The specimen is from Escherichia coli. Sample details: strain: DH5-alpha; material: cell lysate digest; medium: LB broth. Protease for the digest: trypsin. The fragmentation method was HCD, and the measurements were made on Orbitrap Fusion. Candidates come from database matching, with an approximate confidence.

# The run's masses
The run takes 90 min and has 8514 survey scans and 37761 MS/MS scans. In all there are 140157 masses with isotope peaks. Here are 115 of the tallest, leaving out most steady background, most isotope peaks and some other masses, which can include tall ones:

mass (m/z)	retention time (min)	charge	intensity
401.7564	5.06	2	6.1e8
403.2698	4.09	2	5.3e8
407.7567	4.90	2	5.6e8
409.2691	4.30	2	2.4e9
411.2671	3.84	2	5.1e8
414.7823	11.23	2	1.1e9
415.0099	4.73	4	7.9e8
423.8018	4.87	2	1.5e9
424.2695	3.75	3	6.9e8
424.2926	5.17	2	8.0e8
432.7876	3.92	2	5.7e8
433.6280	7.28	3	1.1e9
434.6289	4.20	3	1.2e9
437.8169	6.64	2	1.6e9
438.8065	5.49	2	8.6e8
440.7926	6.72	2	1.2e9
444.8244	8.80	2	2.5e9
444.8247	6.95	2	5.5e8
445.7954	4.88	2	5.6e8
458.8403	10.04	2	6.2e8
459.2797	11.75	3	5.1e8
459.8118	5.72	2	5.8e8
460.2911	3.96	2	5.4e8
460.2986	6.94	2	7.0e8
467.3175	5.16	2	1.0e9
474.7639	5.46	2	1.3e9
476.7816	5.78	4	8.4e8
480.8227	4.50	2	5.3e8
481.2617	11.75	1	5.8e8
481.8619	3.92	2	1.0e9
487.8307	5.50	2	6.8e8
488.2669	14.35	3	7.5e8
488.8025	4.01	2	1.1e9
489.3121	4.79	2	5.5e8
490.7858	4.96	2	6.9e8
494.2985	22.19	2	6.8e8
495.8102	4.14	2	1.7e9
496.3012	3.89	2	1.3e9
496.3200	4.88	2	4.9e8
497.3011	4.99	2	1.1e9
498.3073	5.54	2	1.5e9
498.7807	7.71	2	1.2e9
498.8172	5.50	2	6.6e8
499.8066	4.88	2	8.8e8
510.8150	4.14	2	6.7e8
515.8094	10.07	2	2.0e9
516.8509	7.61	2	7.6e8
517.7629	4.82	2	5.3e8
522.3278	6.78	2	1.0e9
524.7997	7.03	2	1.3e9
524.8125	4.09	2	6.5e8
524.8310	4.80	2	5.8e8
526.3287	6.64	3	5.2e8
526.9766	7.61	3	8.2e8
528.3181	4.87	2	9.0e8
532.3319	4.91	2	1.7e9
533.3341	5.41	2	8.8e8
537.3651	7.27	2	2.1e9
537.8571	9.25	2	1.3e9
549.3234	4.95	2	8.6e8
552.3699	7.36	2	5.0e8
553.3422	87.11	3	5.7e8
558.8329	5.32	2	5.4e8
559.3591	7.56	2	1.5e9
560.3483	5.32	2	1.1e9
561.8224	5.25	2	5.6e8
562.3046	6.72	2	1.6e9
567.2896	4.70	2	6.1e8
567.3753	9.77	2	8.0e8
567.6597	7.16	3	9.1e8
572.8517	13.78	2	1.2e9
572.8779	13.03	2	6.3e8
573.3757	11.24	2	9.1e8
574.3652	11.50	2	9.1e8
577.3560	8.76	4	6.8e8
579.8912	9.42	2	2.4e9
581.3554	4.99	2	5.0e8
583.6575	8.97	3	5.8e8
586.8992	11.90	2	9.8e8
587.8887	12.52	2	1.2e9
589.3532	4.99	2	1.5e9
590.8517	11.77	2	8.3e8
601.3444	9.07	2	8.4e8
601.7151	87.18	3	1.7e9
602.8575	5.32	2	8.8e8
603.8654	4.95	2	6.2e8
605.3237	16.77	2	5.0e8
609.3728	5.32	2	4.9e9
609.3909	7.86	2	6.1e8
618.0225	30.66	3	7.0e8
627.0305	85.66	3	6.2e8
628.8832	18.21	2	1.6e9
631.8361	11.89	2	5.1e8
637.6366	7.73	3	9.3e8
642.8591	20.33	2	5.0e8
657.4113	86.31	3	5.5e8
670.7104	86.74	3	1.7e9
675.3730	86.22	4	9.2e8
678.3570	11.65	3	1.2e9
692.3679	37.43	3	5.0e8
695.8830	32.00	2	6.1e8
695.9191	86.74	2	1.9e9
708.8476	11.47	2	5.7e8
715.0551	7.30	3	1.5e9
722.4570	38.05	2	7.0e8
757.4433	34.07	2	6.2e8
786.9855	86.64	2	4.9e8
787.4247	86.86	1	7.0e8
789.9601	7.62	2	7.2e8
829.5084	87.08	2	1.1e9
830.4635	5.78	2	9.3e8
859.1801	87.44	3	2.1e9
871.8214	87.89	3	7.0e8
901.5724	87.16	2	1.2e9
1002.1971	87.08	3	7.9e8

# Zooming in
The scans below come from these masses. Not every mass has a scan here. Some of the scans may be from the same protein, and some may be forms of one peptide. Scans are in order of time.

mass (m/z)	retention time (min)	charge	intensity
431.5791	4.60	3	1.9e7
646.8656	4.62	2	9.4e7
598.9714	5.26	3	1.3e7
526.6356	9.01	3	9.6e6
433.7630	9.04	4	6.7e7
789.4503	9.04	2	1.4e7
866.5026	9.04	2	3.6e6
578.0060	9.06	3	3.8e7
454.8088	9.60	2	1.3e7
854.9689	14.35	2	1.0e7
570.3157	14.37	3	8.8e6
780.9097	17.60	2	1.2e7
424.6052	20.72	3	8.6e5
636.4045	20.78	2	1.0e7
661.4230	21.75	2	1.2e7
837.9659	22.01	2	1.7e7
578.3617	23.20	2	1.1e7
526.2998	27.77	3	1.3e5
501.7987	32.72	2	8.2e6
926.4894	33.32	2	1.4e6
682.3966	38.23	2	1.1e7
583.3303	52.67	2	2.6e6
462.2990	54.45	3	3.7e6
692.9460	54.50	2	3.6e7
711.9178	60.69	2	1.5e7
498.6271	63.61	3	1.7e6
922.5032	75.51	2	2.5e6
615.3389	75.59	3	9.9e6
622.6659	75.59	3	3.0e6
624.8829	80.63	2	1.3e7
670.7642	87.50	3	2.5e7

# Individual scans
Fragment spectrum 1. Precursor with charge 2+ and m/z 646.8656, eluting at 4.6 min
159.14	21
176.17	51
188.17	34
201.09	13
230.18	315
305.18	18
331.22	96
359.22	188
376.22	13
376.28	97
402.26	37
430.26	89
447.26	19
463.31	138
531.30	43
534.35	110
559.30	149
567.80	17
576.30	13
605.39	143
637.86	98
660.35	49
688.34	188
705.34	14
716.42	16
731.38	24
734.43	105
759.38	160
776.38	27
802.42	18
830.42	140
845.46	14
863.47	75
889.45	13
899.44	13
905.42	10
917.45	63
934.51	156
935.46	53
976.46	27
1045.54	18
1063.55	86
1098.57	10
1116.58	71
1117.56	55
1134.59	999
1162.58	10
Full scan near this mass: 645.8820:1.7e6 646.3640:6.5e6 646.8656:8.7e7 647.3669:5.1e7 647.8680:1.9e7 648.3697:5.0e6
Proposed peptide: [TMT6plex]-EAEEAASK[TMT6plex], 99%
Source protein: Succinate--CoA ligase [ADP-forming] subunit beta (sucC, P0A838)
Marked peaks:
int(AE): 201.09
a1: 331.22
b1: 359.22
y1: 376.28
a2: 402.26
b2: 430.26
y2: 463.31
a3: 531.30
y3: 534.35
b3: 559.30
y4: 605.39
precursor-H2O++: 637.86
a4: 660.35
b4: 688.34
y5-H2O: 716.42
a5: 731.38
y5: 734.43
b5: 759.38
a6: 802.42
b6: 830.42
y6-H2O: 845.46
y6: 863.47
a7: 889.45
b7-H2O: 899.44
b7: 917.45
y7: 934.51

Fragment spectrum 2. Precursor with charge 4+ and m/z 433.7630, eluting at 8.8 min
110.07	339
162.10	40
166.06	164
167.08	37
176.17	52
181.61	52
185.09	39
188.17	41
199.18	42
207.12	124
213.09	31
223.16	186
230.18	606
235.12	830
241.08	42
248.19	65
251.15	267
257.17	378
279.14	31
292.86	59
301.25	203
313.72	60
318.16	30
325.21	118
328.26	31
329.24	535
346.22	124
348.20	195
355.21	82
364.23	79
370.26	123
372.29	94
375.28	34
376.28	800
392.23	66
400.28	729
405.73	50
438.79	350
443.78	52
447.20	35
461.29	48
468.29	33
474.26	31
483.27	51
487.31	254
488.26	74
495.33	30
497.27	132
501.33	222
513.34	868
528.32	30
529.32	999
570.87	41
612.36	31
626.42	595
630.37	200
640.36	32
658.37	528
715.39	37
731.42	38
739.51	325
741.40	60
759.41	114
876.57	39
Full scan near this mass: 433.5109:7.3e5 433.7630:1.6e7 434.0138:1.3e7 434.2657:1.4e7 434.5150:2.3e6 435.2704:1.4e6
Proposed peptide: [TMT6plex]-VAEETPHLIHK[TMT6plex], 99%
Source protein: Succinate--CoA ligase [ADP-forming] subunit beta (sucC, P0A838)
Marked peaks:
immonium H: 110.07
int(PH-CO): 207.12
int(HL-CO): 223.16
int(PH): 235.12
int(HL): 251.15
y2++: 257.17
y5+++: 292.86
a1: 301.25
y3++: 313.72
y6+++: 325.21
b1: 329.24
int(PHL): 348.20
int(HLI): 364.23
y4++: 370.26
a2: 372.29
y1: 376.28
b2: 400.28
y5++: 438.79
y6++: 487.31
b7-H2O++: 488.26
y2-H2O: 495.33
b7++: 497.27
a3: 501.33
y2: 513.34
b3: 529.32
y3: 626.42
a4: 630.37
b4-H2O: 640.36
b4: 658.37
a5: 731.42
y4: 739.51
b5-H2O: 741.40
b5: 759.41
y5: 876.57

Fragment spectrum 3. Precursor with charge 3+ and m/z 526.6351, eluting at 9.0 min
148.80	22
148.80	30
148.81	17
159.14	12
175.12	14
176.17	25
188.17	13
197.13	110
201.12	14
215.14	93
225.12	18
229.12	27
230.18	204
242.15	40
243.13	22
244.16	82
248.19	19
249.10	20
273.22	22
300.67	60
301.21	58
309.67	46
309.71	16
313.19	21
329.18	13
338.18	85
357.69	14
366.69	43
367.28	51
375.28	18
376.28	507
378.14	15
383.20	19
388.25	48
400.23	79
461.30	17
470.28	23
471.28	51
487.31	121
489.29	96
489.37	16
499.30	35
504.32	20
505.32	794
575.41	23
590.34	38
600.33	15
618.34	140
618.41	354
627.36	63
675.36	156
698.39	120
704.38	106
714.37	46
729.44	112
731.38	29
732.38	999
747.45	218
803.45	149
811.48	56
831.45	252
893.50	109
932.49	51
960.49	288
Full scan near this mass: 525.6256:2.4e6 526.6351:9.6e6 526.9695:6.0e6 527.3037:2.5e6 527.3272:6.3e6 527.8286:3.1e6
Proposed peptide: [TMT6plex]-ASTEGGVEIEK[TMT6plex], 99%
Source protein: Succinate--CoA ligase [ADP-forming] subunit beta (sucC, P0A838)
Marked peaks:
int(VE-CO): 201.12
int(EI-CO): 215.14
int(EI-H2O): 225.12
int(VE): 229.12
int(EI): 243.13
y2-H2O++: 244.16
a1: 273.22
b1: 301.21
y3++: 309.71
y1: 376.28
b2: 388.25
a3: 461.30
b3-H2O: 471.28
y2-H2O: 487.31
b3: 489.29
y2: 505.32
a4: 590.34
b4-H2O: 600.33
b4: 618.34
y3: 618.41
b5: 675.36
a6: 704.38
b6-H2O: 714.37
y4-H2O: 729.44
b6: 732.38
y4: 747.45
a7: 803.45
b7: 831.45
a8: 932.49
b8: 960.49

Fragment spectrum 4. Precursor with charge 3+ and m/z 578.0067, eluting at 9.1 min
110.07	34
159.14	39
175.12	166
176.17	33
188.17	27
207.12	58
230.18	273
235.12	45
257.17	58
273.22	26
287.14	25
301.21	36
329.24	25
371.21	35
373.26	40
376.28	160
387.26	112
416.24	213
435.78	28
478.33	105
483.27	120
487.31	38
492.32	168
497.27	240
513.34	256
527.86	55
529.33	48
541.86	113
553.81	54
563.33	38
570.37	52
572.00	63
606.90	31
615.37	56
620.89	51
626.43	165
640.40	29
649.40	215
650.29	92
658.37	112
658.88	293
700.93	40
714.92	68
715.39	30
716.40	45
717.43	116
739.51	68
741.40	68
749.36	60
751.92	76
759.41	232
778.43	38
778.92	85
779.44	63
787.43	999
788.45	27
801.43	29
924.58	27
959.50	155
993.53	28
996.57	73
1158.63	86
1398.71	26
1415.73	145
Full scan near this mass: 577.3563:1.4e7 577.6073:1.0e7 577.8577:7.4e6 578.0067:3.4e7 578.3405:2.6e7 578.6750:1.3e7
Same neutral mass as scan 2, at another charge and at about the same time. The peaks in common include scan 2's b5, b7++, y1, y2, y2++, y3, y4 and y6++.
Proposed peptide: [TMT6plex]-VAEETPHLIHK[TMT6plex], 90%
Source protein: Succinate--CoA ligase [ADP-forming] subunit beta (sucC, P0A838)
Marked peaks:
immonium H: 110.07
y2++: 257.17
b1: 329.24
y1: 376.28
y6++: 487.31
b7++: 497.27
y2: 513.34
b3: 529.33
b8++: 553.81
y3: 626.43
b4: 658.37
y4: 739.51
b5-H2O: 741.40
b5: 759.41
b7: 993.53

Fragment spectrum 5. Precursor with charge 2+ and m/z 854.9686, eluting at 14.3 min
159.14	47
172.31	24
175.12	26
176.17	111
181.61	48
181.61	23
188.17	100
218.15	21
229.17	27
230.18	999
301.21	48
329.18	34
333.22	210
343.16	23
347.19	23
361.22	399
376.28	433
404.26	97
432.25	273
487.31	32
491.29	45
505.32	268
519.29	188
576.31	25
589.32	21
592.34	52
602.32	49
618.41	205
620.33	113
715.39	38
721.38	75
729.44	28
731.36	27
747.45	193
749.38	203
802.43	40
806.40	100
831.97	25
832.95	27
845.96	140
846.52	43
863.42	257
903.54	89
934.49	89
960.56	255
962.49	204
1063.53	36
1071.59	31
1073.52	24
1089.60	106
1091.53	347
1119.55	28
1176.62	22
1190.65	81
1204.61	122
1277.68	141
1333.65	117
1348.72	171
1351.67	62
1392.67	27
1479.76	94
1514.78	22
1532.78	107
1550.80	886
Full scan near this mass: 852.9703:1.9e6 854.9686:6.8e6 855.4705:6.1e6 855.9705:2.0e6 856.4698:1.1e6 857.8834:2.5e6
Compared with scan 3, this peptide measures about 131.04 Da heavier. The peaks in common include that scan's y1, y2, y3 and y4. Moved by the same mass: scan 3's b1 to 432.25 (b2 here), b2 to 519.29 (b3 here), b3 to 620.33 (b4 here), b4 to 749.38 (b5 here), b5 to 806.40 (b6 here).
Proposed peptide: [TMT6plex]-MASTEGGVEIEK[TMT6plex], 99%
Source protein: Succinate--CoA ligase [ADP-forming] subunit beta (sucC, P0A838)
Marked peaks:
a1: 333.22
int(EGGV): 343.16
b1: 361.22
y1: 376.28
a2: 404.26
b2: 432.25
y2-H2O: 487.31
a3: 491.29
y2: 505.32
b3: 519.29
a4: 592.34
b4-H2O: 602.32
y3: 618.41
b4: 620.33
a5: 721.38
y4-H2O: 729.44
b5-H2O: 731.36
y4: 747.45
b5: 749.38
b6: 806.40
precursor-H2O++: 845.96
y5: 846.52
b7: 863.42
y6: 903.54
a8: 934.49
y7: 960.56
b8: 962.49
a9: 1063.53
y8-H2O: 1071.59
b9-H2O: 1073.52
y8: 1089.60
b9: 1091.53
a10: 1176.62
y9: 1190.65
b10: 1204.61
y10: 1277.68
b11: 1333.65
y11: 1348.72

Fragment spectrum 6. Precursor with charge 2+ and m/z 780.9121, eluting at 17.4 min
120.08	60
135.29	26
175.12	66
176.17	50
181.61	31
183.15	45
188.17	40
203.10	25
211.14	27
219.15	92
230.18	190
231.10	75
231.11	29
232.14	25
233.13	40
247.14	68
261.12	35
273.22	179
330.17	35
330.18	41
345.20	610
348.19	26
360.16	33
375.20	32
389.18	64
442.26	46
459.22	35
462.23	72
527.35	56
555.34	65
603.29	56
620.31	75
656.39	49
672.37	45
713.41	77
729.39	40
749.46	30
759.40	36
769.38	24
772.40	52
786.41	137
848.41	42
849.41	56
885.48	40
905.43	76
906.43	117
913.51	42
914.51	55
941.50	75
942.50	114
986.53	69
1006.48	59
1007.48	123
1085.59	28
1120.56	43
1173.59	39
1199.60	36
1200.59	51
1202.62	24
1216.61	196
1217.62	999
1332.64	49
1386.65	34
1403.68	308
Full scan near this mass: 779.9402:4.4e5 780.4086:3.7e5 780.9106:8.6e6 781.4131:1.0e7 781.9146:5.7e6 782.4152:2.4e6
Proposed peptide: [TMT6plex]-DPLTGPMPYQGR, 99%
Source protein: Succinate--CoA ligase [ADP-forming] subunit beta (sucC, P0A838)
Marked peaks:
y1: 175.12
y2: 232.14
int(PYQ): 389.18
y5-NH3: 603.29
y5: 620.31
b4: 656.39
b5: 713.41
y7: 848.41
y8: 905.43
a7: 913.51
b7: 941.50
y9: 1006.48
y11: 1216.61

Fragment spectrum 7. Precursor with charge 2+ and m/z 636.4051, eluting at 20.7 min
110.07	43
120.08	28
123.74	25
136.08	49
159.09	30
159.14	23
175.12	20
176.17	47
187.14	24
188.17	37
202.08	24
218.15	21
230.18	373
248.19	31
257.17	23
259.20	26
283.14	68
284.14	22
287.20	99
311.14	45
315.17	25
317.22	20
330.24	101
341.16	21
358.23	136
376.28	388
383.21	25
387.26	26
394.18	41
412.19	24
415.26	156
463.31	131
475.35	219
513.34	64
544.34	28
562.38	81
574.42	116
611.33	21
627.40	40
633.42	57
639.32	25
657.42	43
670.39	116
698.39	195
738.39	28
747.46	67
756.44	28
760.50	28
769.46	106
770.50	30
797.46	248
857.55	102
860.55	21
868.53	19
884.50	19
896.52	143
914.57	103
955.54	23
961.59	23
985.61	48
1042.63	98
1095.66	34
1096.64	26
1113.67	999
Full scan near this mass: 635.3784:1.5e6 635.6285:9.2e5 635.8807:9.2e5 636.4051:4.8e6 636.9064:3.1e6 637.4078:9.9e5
Proposed peptide: [TMT6plex]-GAGPWVVK[TMT6plex], 99%
Source protein: Succinate--CoA ligase [ADP-forming] subunit beta (sucC, P0A838)
Marked peaks:
immonium W: 159.09
a1: 259.20
b1: 287.20
a2: 330.24
int(GPW): 341.16
b2: 358.23
y1: 376.28
a3: 387.26
b3: 415.26
y2: 475.35
y3: 574.42
precursor-H2O++: 627.40
a5: 670.39
b5: 698.39
y4: 760.50
a6: 769.46
b6: 797.46
y5: 857.55
a7: 868.53
b7: 896.52
y6: 914.57
y7: 985.61

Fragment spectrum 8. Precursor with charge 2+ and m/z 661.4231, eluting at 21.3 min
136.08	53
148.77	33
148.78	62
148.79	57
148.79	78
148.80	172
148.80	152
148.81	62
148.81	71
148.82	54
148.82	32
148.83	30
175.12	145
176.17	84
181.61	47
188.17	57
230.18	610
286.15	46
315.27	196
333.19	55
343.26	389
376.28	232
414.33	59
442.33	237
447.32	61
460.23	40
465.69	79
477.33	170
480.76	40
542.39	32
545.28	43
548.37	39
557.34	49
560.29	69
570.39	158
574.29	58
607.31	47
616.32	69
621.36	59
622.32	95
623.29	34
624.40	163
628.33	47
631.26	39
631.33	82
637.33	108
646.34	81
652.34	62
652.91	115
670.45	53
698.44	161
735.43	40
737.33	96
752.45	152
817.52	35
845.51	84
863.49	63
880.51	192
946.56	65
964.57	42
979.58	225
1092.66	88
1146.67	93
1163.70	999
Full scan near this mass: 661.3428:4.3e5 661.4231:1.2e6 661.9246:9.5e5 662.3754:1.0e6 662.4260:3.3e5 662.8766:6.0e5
Proposed peptide: [TMT6plex]-LVQQFTK[TMT6plex], 99%
Source protein: Succinate--CoA ligase [ADP-forming] subunit beta (sucC, P0A838)
Marked peaks:
a1: 315.27
b1: 343.26
y1: 376.28
a2: 414.33
b2: 442.33
y2: 477.33
a3: 542.39
b3: 570.39
y3: 624.40
precursor-NH3++: 652.91
a4: 670.45
b4: 698.44
y4-NH3: 735.43
y4: 752.45
a5: 817.52
b5: 845.51
y5-NH3: 863.49
y5: 880.51
b6: 946.56
y6: 979.58

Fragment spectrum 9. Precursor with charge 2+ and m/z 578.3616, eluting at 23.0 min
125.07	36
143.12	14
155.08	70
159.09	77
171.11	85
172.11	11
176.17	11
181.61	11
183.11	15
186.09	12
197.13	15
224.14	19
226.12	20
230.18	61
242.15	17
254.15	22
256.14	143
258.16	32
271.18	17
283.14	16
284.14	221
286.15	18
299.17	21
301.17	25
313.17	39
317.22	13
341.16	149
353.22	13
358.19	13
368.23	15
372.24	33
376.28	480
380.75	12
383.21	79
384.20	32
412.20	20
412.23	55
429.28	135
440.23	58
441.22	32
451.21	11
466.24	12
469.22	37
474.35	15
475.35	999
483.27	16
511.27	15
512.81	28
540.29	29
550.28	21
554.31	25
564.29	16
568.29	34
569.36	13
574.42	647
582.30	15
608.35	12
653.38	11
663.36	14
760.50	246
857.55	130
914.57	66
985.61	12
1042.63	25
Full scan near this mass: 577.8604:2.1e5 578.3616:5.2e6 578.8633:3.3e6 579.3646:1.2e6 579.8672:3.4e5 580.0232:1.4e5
Against scan 7, this peptide measures about 116.09 Da lighter. The peaks in common include that scan's y1, y2, y3, y4, y5, y6 and y7. Shifted by that mass: scan 7's b1 to 171.11 (b2 here), b2 to 242.15 (b3 here), b3 to 299.17 (b4 here), b5 to 582.30 (b6 here).
Proposed peptide: IGAGPWVVK[TMT6plex], 99%
Source protein: Succinate--CoA ligase [ADP-forming] subunit beta (sucC, P0A838)
Marked peaks:
a2: 143.12
int(GP): 155.08
immonium W: 159.09
b2: 171.11
int(GAG): 186.09
b3-H2O: 224.14
int(AGP): 226.12
b3: 242.15
int(PW-CO): 256.14
int(WV-CO): 258.16
a4: 271.18
int(GAGP): 283.14
int(PW): 284.14
int(WV): 286.15
b4: 299.17
int(GPW): 341.16
y4-NH3++: 372.24
y1: 376.28
y4++: 380.75
int(PWV): 383.21
int(AGPW): 412.20
y5++: 429.28
int(GPWV): 440.23
y2: 475.35
a6: 554.31
b6-H2O: 564.29
precursor-H2O++: 569.36
y3: 574.42
b6: 582.30
b7-H2O: 663.36
y4: 760.50
y5: 857.55
y6: 914.57
y7: 985.61
y8: 1042.63

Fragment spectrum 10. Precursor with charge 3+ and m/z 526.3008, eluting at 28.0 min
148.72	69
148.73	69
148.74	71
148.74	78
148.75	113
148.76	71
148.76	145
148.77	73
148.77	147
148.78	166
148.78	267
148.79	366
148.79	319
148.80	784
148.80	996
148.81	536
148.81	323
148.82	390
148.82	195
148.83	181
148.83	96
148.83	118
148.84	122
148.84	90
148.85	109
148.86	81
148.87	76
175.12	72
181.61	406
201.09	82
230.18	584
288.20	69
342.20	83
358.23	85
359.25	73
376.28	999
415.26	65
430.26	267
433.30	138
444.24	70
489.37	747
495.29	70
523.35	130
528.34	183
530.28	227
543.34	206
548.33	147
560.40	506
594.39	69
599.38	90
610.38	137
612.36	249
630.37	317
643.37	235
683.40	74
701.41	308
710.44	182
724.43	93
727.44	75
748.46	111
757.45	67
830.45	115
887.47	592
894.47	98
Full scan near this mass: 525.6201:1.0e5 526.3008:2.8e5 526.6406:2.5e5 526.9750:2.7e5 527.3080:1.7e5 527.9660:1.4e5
Proposed peptide: [TMT6plex]-QGDLIC[Carbamidomethyl]LDGK[TMT6plex], 90%
Source protein: Succinate--CoA ligase [ADP-forming] subunit beta (sucC, P0A838)
Marked peaks:
b1: 358.23
y1-NH3: 359.25
y1: 376.28
b2: 415.26
y2: 433.30
b3: 530.28
y3: 548.33
b4: 643.37

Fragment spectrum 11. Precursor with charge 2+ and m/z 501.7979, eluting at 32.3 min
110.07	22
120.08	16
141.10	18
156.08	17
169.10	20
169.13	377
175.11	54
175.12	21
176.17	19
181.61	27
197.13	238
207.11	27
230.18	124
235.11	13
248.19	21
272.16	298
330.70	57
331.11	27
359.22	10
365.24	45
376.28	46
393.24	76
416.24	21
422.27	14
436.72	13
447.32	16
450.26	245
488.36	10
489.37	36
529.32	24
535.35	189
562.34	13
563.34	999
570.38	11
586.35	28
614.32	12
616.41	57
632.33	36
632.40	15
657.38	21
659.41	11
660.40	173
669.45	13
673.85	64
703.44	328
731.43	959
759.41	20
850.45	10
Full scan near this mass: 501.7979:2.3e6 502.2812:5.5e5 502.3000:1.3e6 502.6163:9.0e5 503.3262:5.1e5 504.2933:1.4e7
Proposed peptide: [TMT6plex]-YGLPAPVG, 98%
Source protein: Succinate--CoA ligase [ADP-forming] subunit beta (sucC, P0A838)
Marked peaks:
int(PA-CO): 141.10
int(PA): 169.10
int(PV-CO): 169.13
y2: 175.11
int(PV): 197.13
y3: 272.16
a1: 365.24
b1: 393.24
a2: 422.27
b2: 450.26
a3: 535.35
b3: 563.34
a4: 632.40
b4: 660.40
a5: 703.44
b5: 731.43

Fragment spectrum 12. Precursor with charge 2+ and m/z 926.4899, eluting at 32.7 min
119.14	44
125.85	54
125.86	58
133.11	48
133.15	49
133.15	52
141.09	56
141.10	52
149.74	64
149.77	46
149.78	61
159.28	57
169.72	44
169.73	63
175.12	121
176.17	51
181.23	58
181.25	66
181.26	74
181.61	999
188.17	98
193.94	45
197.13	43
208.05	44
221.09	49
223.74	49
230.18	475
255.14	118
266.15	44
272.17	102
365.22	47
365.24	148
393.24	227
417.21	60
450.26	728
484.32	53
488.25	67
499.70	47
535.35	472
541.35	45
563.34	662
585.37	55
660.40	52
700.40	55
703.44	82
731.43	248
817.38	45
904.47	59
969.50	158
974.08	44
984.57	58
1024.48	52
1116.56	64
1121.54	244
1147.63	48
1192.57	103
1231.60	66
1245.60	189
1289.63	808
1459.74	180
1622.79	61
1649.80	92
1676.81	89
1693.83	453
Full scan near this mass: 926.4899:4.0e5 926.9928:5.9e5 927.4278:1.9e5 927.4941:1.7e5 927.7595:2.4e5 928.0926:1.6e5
Relative to scan 11, the neutral mass is about 849.38 Da heavier. Recurring here: scan 11's b1, b2, b3, b4 and b5. Moved by the same mass: scan 11's y2 to 1024.48 (y9 here), y3 to 1121.54 (y10 here).
Proposed peptide: [TMT6plex]-YGLPAPVGYAC[Carbamidomethyl]TTPR, 99%
Source protein: Succinate--CoA ligase [ADP-forming] subunit beta (sucC, P0A838)
Marked peaks:
y1: 175.12
int(PV): 197.13
int(GY): 221.09
y2-NH3: 255.14
int(PAP): 266.15
y2: 272.17
int(PAPV): 365.22
b1: 393.24
int(PVGY): 417.21
b2: 450.26
int(PVGYA): 488.25
a3: 535.35
b3: 563.34
b4: 660.40
b5: 731.43
b8: 984.57
y9: 1024.48
y10: 1121.54
b9: 1147.63
y11: 1192.57
y12: 1289.63
y14: 1459.74

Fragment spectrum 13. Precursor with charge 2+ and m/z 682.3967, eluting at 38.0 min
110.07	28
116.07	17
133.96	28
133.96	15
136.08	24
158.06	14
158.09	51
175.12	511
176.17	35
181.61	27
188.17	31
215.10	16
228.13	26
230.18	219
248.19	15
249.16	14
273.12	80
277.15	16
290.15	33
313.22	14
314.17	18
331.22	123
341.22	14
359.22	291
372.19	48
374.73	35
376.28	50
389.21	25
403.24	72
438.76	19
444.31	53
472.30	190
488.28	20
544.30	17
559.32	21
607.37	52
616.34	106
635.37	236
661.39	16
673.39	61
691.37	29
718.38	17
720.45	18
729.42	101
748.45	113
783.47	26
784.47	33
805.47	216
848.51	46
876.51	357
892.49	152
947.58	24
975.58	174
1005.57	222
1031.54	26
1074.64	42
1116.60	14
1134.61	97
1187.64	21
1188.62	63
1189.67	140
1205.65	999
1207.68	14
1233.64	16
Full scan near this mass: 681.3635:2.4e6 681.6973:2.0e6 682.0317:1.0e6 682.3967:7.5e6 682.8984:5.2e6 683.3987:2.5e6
Proposed peptide: [TMT6plex]-ELYLGAVVDR, 99%
Source protein: Succinate--CoA ligase [ADP-forming] subunit beta (sucC, P0A838)
Marked peaks:
immonium Y: 136.08
y1-NH3: 158.09
y1: 175.12
int(VD): 215.10
int(GAV): 228.13
int(LY-CO): 249.16
y2-NH3: 273.12
int(LY): 277.15
y2: 290.15
int(VVD): 314.17
a1: 331.22
int(LGAV): 341.22
b1: 359.22
y3-NH3: 372.19
y3: 389.21
a2: 444.31
b2: 472.30
y4: 488.28
y5: 559.32
a3: 607.37
y6: 616.34
b3: 635.37
precursor-H2O++: 673.39
a4: 720.45
y7: 729.42
b4: 748.45
b5: 805.47
a6: 848.51
b6: 876.51
y8: 892.49
a7: 947.58
b7: 975.58
y9: 1005.57
b8: 1074.64
b9: 1189.67

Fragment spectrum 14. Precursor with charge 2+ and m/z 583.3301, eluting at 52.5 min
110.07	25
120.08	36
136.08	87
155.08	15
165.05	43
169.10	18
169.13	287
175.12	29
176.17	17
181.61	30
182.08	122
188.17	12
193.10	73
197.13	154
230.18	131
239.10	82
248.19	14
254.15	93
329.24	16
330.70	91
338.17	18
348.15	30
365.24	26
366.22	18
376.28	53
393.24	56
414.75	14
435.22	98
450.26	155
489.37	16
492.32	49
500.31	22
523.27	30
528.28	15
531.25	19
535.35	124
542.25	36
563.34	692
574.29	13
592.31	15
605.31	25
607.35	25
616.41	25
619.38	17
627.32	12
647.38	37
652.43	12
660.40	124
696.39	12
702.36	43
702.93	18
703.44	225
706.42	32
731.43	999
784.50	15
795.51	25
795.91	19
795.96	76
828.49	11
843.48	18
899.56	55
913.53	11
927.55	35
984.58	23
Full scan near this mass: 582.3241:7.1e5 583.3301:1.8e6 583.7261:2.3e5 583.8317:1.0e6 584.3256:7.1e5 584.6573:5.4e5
Relative to scan 11, this peptide measures about 163.06 Da heavier. Recurring here: that scan's b1, b2, b3, b4 and b5. Shifted by that mass: that scan's y2 to 338.17 (y3 here), y3 to 435.22 (y4 here).
Proposed peptide: [TMT6plex]-YGLPAPVGY, 99%
Source protein: Succinate--CoA ligase [ADP-forming] subunit beta (sucC, P0A838)
Marked peaks:
immonium Y: 136.08
int(PA): 169.10
int(PV-CO): 169.13
y1: 182.08
int(PV): 197.13
y2: 239.10
int(PVG): 254.15
y3: 338.17
a1: 365.24
b1: 393.24
y4: 435.22
b2: 450.26
a3: 535.35
b3: 563.34
b4: 660.40
a5: 703.44
b5: 731.43
b6: 828.49
a7: 899.56
b7: 927.55
b8: 984.58

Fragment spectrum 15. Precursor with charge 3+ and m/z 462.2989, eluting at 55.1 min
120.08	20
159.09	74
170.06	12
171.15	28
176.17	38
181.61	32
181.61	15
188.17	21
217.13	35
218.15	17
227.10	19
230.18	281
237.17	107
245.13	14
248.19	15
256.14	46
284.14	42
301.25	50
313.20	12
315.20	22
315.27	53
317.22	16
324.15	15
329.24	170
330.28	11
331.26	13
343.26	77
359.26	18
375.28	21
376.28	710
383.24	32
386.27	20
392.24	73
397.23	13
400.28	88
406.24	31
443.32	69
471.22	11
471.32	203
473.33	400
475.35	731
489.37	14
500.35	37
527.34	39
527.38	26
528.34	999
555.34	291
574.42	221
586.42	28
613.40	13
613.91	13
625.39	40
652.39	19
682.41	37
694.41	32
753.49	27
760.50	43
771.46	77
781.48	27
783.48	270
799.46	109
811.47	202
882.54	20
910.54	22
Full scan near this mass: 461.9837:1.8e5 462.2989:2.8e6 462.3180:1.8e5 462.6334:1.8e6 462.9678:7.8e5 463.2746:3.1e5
Relative to scan 9, the neutral mass is about 229.17 Da heavier. The peaks in common include that scan's y1, y2, y3 and y4. Shifted by that mass: scan 9's b2 to 400.28, b3 to 471.32, b4 to 528.34, b6 to 811.47.
Proposed peptide: [TMT6plex]-IGAGPWVVK[TMT6plex], 99%
Source protein: Succinate--CoA ligase [ADP-forming] subunit beta (sucC, P0A838)
Marked peaks:
immonium W: 159.09
a1: 315.27
b1: 343.26
y1-NH3: 359.26
y1: 376.28
b2: 400.28
a3: 443.32
b3: 471.32
y2: 475.35
a4: 500.35
b4: 528.34
y3: 574.42
b5: 625.39
y4: 760.50
a6: 783.48
b6: 811.47
a7: 882.54
b7: 910.54

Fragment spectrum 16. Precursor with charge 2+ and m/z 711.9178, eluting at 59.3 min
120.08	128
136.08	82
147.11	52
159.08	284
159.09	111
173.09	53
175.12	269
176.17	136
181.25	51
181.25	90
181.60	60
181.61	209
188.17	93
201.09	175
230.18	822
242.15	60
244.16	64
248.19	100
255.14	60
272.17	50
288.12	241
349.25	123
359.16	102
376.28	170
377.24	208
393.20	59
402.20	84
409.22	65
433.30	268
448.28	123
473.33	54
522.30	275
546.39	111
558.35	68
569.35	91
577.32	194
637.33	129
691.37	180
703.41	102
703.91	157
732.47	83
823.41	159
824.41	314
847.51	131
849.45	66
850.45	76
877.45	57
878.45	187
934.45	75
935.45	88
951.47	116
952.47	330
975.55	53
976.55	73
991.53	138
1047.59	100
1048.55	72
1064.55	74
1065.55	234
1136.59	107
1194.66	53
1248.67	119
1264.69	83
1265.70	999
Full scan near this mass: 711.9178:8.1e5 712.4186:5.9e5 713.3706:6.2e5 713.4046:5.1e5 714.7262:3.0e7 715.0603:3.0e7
Proposed peptide: [TMT6plex]-FAENWLGK[TMT6plex], 99%
Source protein: Succinate--CoA ligase [ADP-forming] subunit beta (sucC, P0A838)
Marked peaks:
immonium F: 120.08
immonium W: 159.09
a1: 349.25
y1: 376.28
b1: 377.24
y2: 433.30
b2: 448.28
y3: 546.39
b3: 577.32
b4: 691.37
precursor-NH3++: 703.41
y4: 732.47
a5: 849.45
b5: 877.45
y6: 975.55

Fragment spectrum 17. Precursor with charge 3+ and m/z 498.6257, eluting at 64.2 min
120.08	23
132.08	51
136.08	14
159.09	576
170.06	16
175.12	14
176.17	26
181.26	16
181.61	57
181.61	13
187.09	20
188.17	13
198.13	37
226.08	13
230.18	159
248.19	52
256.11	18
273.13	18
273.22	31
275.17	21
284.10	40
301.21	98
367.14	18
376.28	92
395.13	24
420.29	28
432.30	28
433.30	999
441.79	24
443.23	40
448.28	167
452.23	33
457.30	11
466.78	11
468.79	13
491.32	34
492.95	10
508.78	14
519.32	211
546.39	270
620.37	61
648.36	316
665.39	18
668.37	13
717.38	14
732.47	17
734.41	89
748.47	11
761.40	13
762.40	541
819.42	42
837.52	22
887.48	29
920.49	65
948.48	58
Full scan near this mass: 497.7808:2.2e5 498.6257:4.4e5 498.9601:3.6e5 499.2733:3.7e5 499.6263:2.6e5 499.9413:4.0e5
Relative to scan 16, the neutral mass is about 71.03 Da heavier. Shared peaks include that scan's y1, y2, y3 and y4. Shifted by that mass: scan 16's b1 to 448.28 (b2 here), b2 to 519.32 (b3 here), b3 to 648.36 (b4 here), b4 to 762.40 (b5 here), b5 to 948.48 (b6 here).
Proposed peptide: [TMT6plex]-AFAENWLGK[TMT6plex], 99%
Source protein: Succinate--CoA ligase [ADP-forming] subunit beta (sucC, P0A838)
Marked peaks:
immonium F: 120.08
immonium W: 159.09
a1: 273.22
b1: 301.21
y1: 376.28
a2: 420.29
y2: 433.30
b2: 448.28
a3: 491.32
precursor-NH3+++: 492.95
b3: 519.32
y3: 546.39
a4: 620.37
b4: 648.36
y4: 732.47
a5: 734.41
b5: 762.40
a6: 920.49
b6: 948.48

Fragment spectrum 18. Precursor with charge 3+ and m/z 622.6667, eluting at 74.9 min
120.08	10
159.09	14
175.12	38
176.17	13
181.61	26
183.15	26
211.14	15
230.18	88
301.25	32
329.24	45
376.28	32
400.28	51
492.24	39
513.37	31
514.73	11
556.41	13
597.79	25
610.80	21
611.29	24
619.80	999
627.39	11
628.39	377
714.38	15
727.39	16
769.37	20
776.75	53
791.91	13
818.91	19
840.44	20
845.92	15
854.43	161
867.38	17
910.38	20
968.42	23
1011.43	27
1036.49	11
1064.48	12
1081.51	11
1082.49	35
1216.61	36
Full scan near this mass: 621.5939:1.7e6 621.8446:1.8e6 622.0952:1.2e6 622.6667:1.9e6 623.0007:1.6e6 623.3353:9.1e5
Proposed peptide: unknown

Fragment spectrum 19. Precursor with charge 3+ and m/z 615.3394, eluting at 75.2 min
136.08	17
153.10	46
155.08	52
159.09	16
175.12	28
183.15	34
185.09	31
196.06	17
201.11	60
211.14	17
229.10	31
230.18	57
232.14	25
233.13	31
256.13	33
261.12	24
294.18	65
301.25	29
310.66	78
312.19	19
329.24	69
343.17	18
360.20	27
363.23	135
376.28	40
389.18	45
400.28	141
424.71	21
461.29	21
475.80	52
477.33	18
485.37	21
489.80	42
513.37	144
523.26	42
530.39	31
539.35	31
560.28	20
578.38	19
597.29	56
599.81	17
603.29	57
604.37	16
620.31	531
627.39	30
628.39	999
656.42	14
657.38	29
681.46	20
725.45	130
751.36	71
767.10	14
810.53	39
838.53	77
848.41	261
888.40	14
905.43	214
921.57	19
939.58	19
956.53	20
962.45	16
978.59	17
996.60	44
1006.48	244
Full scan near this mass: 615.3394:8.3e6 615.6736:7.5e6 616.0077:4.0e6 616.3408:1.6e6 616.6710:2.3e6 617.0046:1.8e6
Against scan 6, this peptide measures about 283.19 Da heavier. Shared peaks include that scan's y1, y2, y5, y7, y8 and y9. Shifted by that mass: scan 6's b4 to 939.58 (b7 here), b5 to 996.60 (b8 here).
Proposed peptide: [TMT6plex]-VALDPLTGPMPYQGR, 99%
Source protein: Succinate--CoA ligase [ADP-forming] subunit beta (sucC, P0A838)
Marked peaks:
immonium Y: 136.08
int(GP): 155.08
y1: 175.12
int(PL-CO): 183.15
int(PM-CO): 201.11
int(PL): 211.14
int(PM): 229.10
y2: 232.14
int(PY-CO): 233.13
int(TGP): 256.13
int(PY): 261.12
int(PLT-H2O): 294.18
y5++: 310.66
int(PLT): 312.19
y3-NH3: 343.17
y3: 360.20
int(PYQ): 389.18
y7++: 424.71
y4: 523.26
y10++: 560.28
y11-H2O++: 599.81
y5-NH3: 603.29
y5: 620.31
b4: 628.39
b5: 725.45
y6: 751.36
b6: 838.53
y7: 848.41
y8-NH3: 888.40
y8: 905.43
b7-H2O: 921.57
b7: 939.58
b8-H2O: 978.59
b8: 996.60
y9: 1006.48

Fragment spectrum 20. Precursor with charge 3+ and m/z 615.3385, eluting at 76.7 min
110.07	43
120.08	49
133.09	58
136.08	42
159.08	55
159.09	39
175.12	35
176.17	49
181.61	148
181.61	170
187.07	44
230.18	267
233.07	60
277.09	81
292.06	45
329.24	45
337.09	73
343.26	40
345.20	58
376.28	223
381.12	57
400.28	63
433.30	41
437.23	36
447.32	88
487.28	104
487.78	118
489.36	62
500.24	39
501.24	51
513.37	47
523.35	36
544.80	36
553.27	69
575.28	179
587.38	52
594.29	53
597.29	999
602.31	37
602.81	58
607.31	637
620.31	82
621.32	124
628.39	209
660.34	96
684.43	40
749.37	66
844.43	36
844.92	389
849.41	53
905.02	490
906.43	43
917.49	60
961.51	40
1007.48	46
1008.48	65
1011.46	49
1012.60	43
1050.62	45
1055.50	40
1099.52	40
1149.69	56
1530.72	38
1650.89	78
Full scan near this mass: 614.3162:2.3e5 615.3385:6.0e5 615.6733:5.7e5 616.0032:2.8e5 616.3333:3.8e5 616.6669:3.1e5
The same precursor as scan 19, but 2 min later. The peaks in common include scan 19's b4, y1 and y5.
Proposed peptide: [TMT6plex]-VALDPLTGPMPYQGR, 90%
Source protein: Succinate--CoA ligase [ADP-forming] subunit beta (sucC, P0A838)
Marked peaks:
immonium Y: 136.08
y1: 175.12
b1: 329.24
b2: 400.28
b3: 513.37
y5: 620.31
b4: 628.39
y14-H2O++: 749.37

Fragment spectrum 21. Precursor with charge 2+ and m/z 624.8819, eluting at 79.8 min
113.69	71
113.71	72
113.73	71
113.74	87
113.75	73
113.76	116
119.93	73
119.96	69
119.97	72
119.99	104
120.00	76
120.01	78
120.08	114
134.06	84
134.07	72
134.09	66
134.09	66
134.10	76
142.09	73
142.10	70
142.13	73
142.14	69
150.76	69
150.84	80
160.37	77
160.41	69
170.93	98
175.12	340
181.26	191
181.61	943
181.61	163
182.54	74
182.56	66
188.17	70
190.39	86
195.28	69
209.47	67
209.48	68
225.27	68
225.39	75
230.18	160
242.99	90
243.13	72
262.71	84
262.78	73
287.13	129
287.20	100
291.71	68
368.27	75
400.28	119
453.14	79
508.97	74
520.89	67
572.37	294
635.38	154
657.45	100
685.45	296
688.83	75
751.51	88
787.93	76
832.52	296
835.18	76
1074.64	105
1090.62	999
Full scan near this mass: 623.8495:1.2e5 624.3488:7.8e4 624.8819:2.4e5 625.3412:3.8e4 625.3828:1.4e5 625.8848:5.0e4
Proposed peptide: [TMT6plex]-GLATIFLER, 99%
Source protein: Succinate--CoA ligase [ADP-forming] subunit beta (sucC, P0A838)
Marked peaks:
immonium F: 120.08
y1: 175.12
y2-NH3: 287.13
b1: 287.20
b2: 400.28
b4: 572.37
a5: 657.45
b5: 685.45
b6: 832.52
b8: 1074.64

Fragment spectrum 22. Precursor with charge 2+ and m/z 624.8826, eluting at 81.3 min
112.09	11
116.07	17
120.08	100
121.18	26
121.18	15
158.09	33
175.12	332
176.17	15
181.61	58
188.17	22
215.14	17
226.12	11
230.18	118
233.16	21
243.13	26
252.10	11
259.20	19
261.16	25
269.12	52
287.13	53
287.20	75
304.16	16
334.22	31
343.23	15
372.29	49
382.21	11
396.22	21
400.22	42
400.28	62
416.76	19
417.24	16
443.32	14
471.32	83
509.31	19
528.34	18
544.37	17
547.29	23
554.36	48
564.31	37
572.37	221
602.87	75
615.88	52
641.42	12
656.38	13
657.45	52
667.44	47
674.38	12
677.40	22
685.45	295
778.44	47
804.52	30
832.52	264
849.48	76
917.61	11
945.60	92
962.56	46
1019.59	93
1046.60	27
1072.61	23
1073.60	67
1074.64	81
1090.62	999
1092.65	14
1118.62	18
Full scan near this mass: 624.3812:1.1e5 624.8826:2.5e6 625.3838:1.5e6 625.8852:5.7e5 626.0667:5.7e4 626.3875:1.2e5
Same precursor as scan 21, but 2 min later. The peaks in common include scan 21's b1, b2, b4, b5, b6, b8 and y1.
Proposed peptide: [TMT6plex]-GLATIFLER, 99%
Source protein: Succinate--CoA ligase [ADP-forming] subunit beta (sucC, P0A838)
Marked peaks:
immonium R-NH3: 112.09
immonium F: 120.08
y1-NH3: 158.09
y1: 175.12
int(TI): 215.14
int(IF-CO): 233.16
int(LE): 243.13
int(IF): 261.16
y2-NH3: 287.13
b1: 287.20
y2: 304.16
a2: 372.29
y3-NH3: 400.22
b2: 400.28
y3: 417.24
a3: 443.32
b3: 471.32
y4-NH3: 547.29
b4-H2O: 554.36
y4: 564.31
b4: 572.37
precursor-H2O++: 615.88
a5: 657.45
b5-H2O: 667.44
y5: 677.40
b5: 685.45
y6: 778.44
a6: 804.52
b6: 832.52
y7: 849.48
a7: 917.61
b7: 945.60
y8: 962.56
b8: 1074.64

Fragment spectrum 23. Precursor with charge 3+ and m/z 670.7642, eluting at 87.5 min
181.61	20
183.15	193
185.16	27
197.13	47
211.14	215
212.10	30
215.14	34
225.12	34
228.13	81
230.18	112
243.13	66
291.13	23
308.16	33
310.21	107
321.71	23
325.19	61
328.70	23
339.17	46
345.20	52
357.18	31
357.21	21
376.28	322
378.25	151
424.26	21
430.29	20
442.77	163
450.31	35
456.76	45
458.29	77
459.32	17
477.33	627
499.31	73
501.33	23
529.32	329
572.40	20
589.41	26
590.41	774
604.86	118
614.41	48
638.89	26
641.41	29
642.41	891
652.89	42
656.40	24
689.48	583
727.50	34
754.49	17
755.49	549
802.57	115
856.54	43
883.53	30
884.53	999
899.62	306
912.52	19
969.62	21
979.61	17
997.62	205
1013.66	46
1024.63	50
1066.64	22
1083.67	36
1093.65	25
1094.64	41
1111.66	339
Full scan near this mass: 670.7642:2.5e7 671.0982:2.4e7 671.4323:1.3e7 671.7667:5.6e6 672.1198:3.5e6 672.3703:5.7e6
Proposed peptide: [TMT6plex]-DLALIEINPLVITK[TMT6plex], 99%
Source protein: Succinate--CoA ligase [ADP-forming] subunit beta (sucC, P0A838)
Marked peaks:
int(PL-CO): 183.15
int(IT-H2O): 197.13
int(PL): 211.14
int(NP): 212.10
int(IT): 215.14
int(IE-H2O): 225.12
int(IN): 228.13
int(IE): 243.13
int(PLV): 310.21
int(INP): 325.19
int(EIN-H2O): 339.17
b1: 345.20
int(EIN): 357.18
y1: 376.28
int(NPLV): 424.26
a2: 430.29
y6++: 450.31
b2: 458.29
y2-H2O: 459.32
y2: 477.33
a3: 501.33
b3: 529.32
y3-H2O: 572.40
y3: 590.41
a4: 614.41
b4: 642.41
y4: 689.48
a5: 727.50
b5: 755.49
y5: 802.57
a6: 856.54
b6: 884.53
y6: 899.62
a7: 969.62
b7-H2O: 979.61
b7: 997.62
y7: 1013.66
a8: 1083.67
b8-H2O: 1093.65
b8-NH3: 1094.64
b8: 1111.66

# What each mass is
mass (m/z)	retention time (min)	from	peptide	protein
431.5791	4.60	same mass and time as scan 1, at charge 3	[TMT6plex]-EAEEAASK[TMT6plex]	sucC
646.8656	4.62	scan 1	[TMT6plex]-EAEEAASK[TMT6plex]	sucC
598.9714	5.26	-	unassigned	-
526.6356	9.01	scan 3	[TMT6plex]-ASTEGGVEIEK[TMT6plex]	sucC
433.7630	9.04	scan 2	[TMT6plex]-VAEETPHLIHK[TMT6plex]	sucC
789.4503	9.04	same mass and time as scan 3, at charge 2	[TMT6plex]-ASTEGGVEIEK[TMT6plex]	sucC
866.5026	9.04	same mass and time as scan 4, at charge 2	[TMT6plex]-VAEETPHLIHK[TMT6plex]	sucC
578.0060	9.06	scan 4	[TMT6plex]-VAEETPHLIHK[TMT6plex]	sucC
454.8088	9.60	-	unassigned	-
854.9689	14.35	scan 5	[TMT6plex]-MASTEGGVEIEK[TMT6plex]	sucC
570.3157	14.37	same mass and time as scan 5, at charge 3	[TMT6plex]-MASTEGGVEIEK[TMT6plex]	sucC
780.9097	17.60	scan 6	[TMT6plex]-DPLTGPMPYQGR	sucC
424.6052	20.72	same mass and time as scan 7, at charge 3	[TMT6plex]-GAGPWVVK[TMT6plex]	sucC
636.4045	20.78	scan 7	[TMT6plex]-GAGPWVVK[TMT6plex]	sucC
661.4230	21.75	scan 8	[TMT6plex]-LVQQFTK[TMT6plex]	sucC
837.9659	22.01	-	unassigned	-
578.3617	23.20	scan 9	IGAGPWVVK[TMT6plex]	sucC
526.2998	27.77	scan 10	[TMT6plex]-QGDLIC[Carbamidomethyl]LDGK[TMT6plex]	sucC
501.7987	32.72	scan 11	[TMT6plex]-YGLPAPVG	sucC
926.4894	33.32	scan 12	[TMT6plex]-YGLPAPVGYAC[Carbamidomethyl]TTPR	sucC
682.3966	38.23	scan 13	[TMT6plex]-ELYLGAVVDR	sucC
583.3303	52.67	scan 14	[TMT6plex]-YGLPAPVGY	sucC
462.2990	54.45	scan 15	[TMT6plex]-IGAGPWVVK[TMT6plex]	sucC
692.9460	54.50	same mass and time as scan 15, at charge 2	[TMT6plex]-IGAGPWVVK[TMT6plex]	sucC
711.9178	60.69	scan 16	[TMT6plex]-FAENWLGK[TMT6plex]	sucC
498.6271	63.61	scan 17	[TMT6plex]-AFAENWLGK[TMT6plex]	sucC
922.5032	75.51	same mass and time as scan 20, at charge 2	[TMT6plex]-VALDPLTGPMPYQGR	sucC
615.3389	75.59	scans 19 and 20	[TMT6plex]-VALDPLTGPMPYQGR	sucC
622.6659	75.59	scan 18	unassigned	-
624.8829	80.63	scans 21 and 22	[TMT6plex]-GLATIFLER	sucC
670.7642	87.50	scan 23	[TMT6plex]-DLALIEINPLVITK[TMT6plex]	sucC

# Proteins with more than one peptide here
- Scans 1, 2, 3, 4, 5, 6, 7, 8, 9, 10, 11, 12, 13, 14, 15, 16, 17, 19, 20, 21, 22 and 23: 18 peptides of Succinate--CoA ligase [ADP-forming] subunit beta (sucC, P0A838). These scans cover residues 15-46, 71-79, 107-116, 124-161, 173-179 and 183-215 of its 388 residues.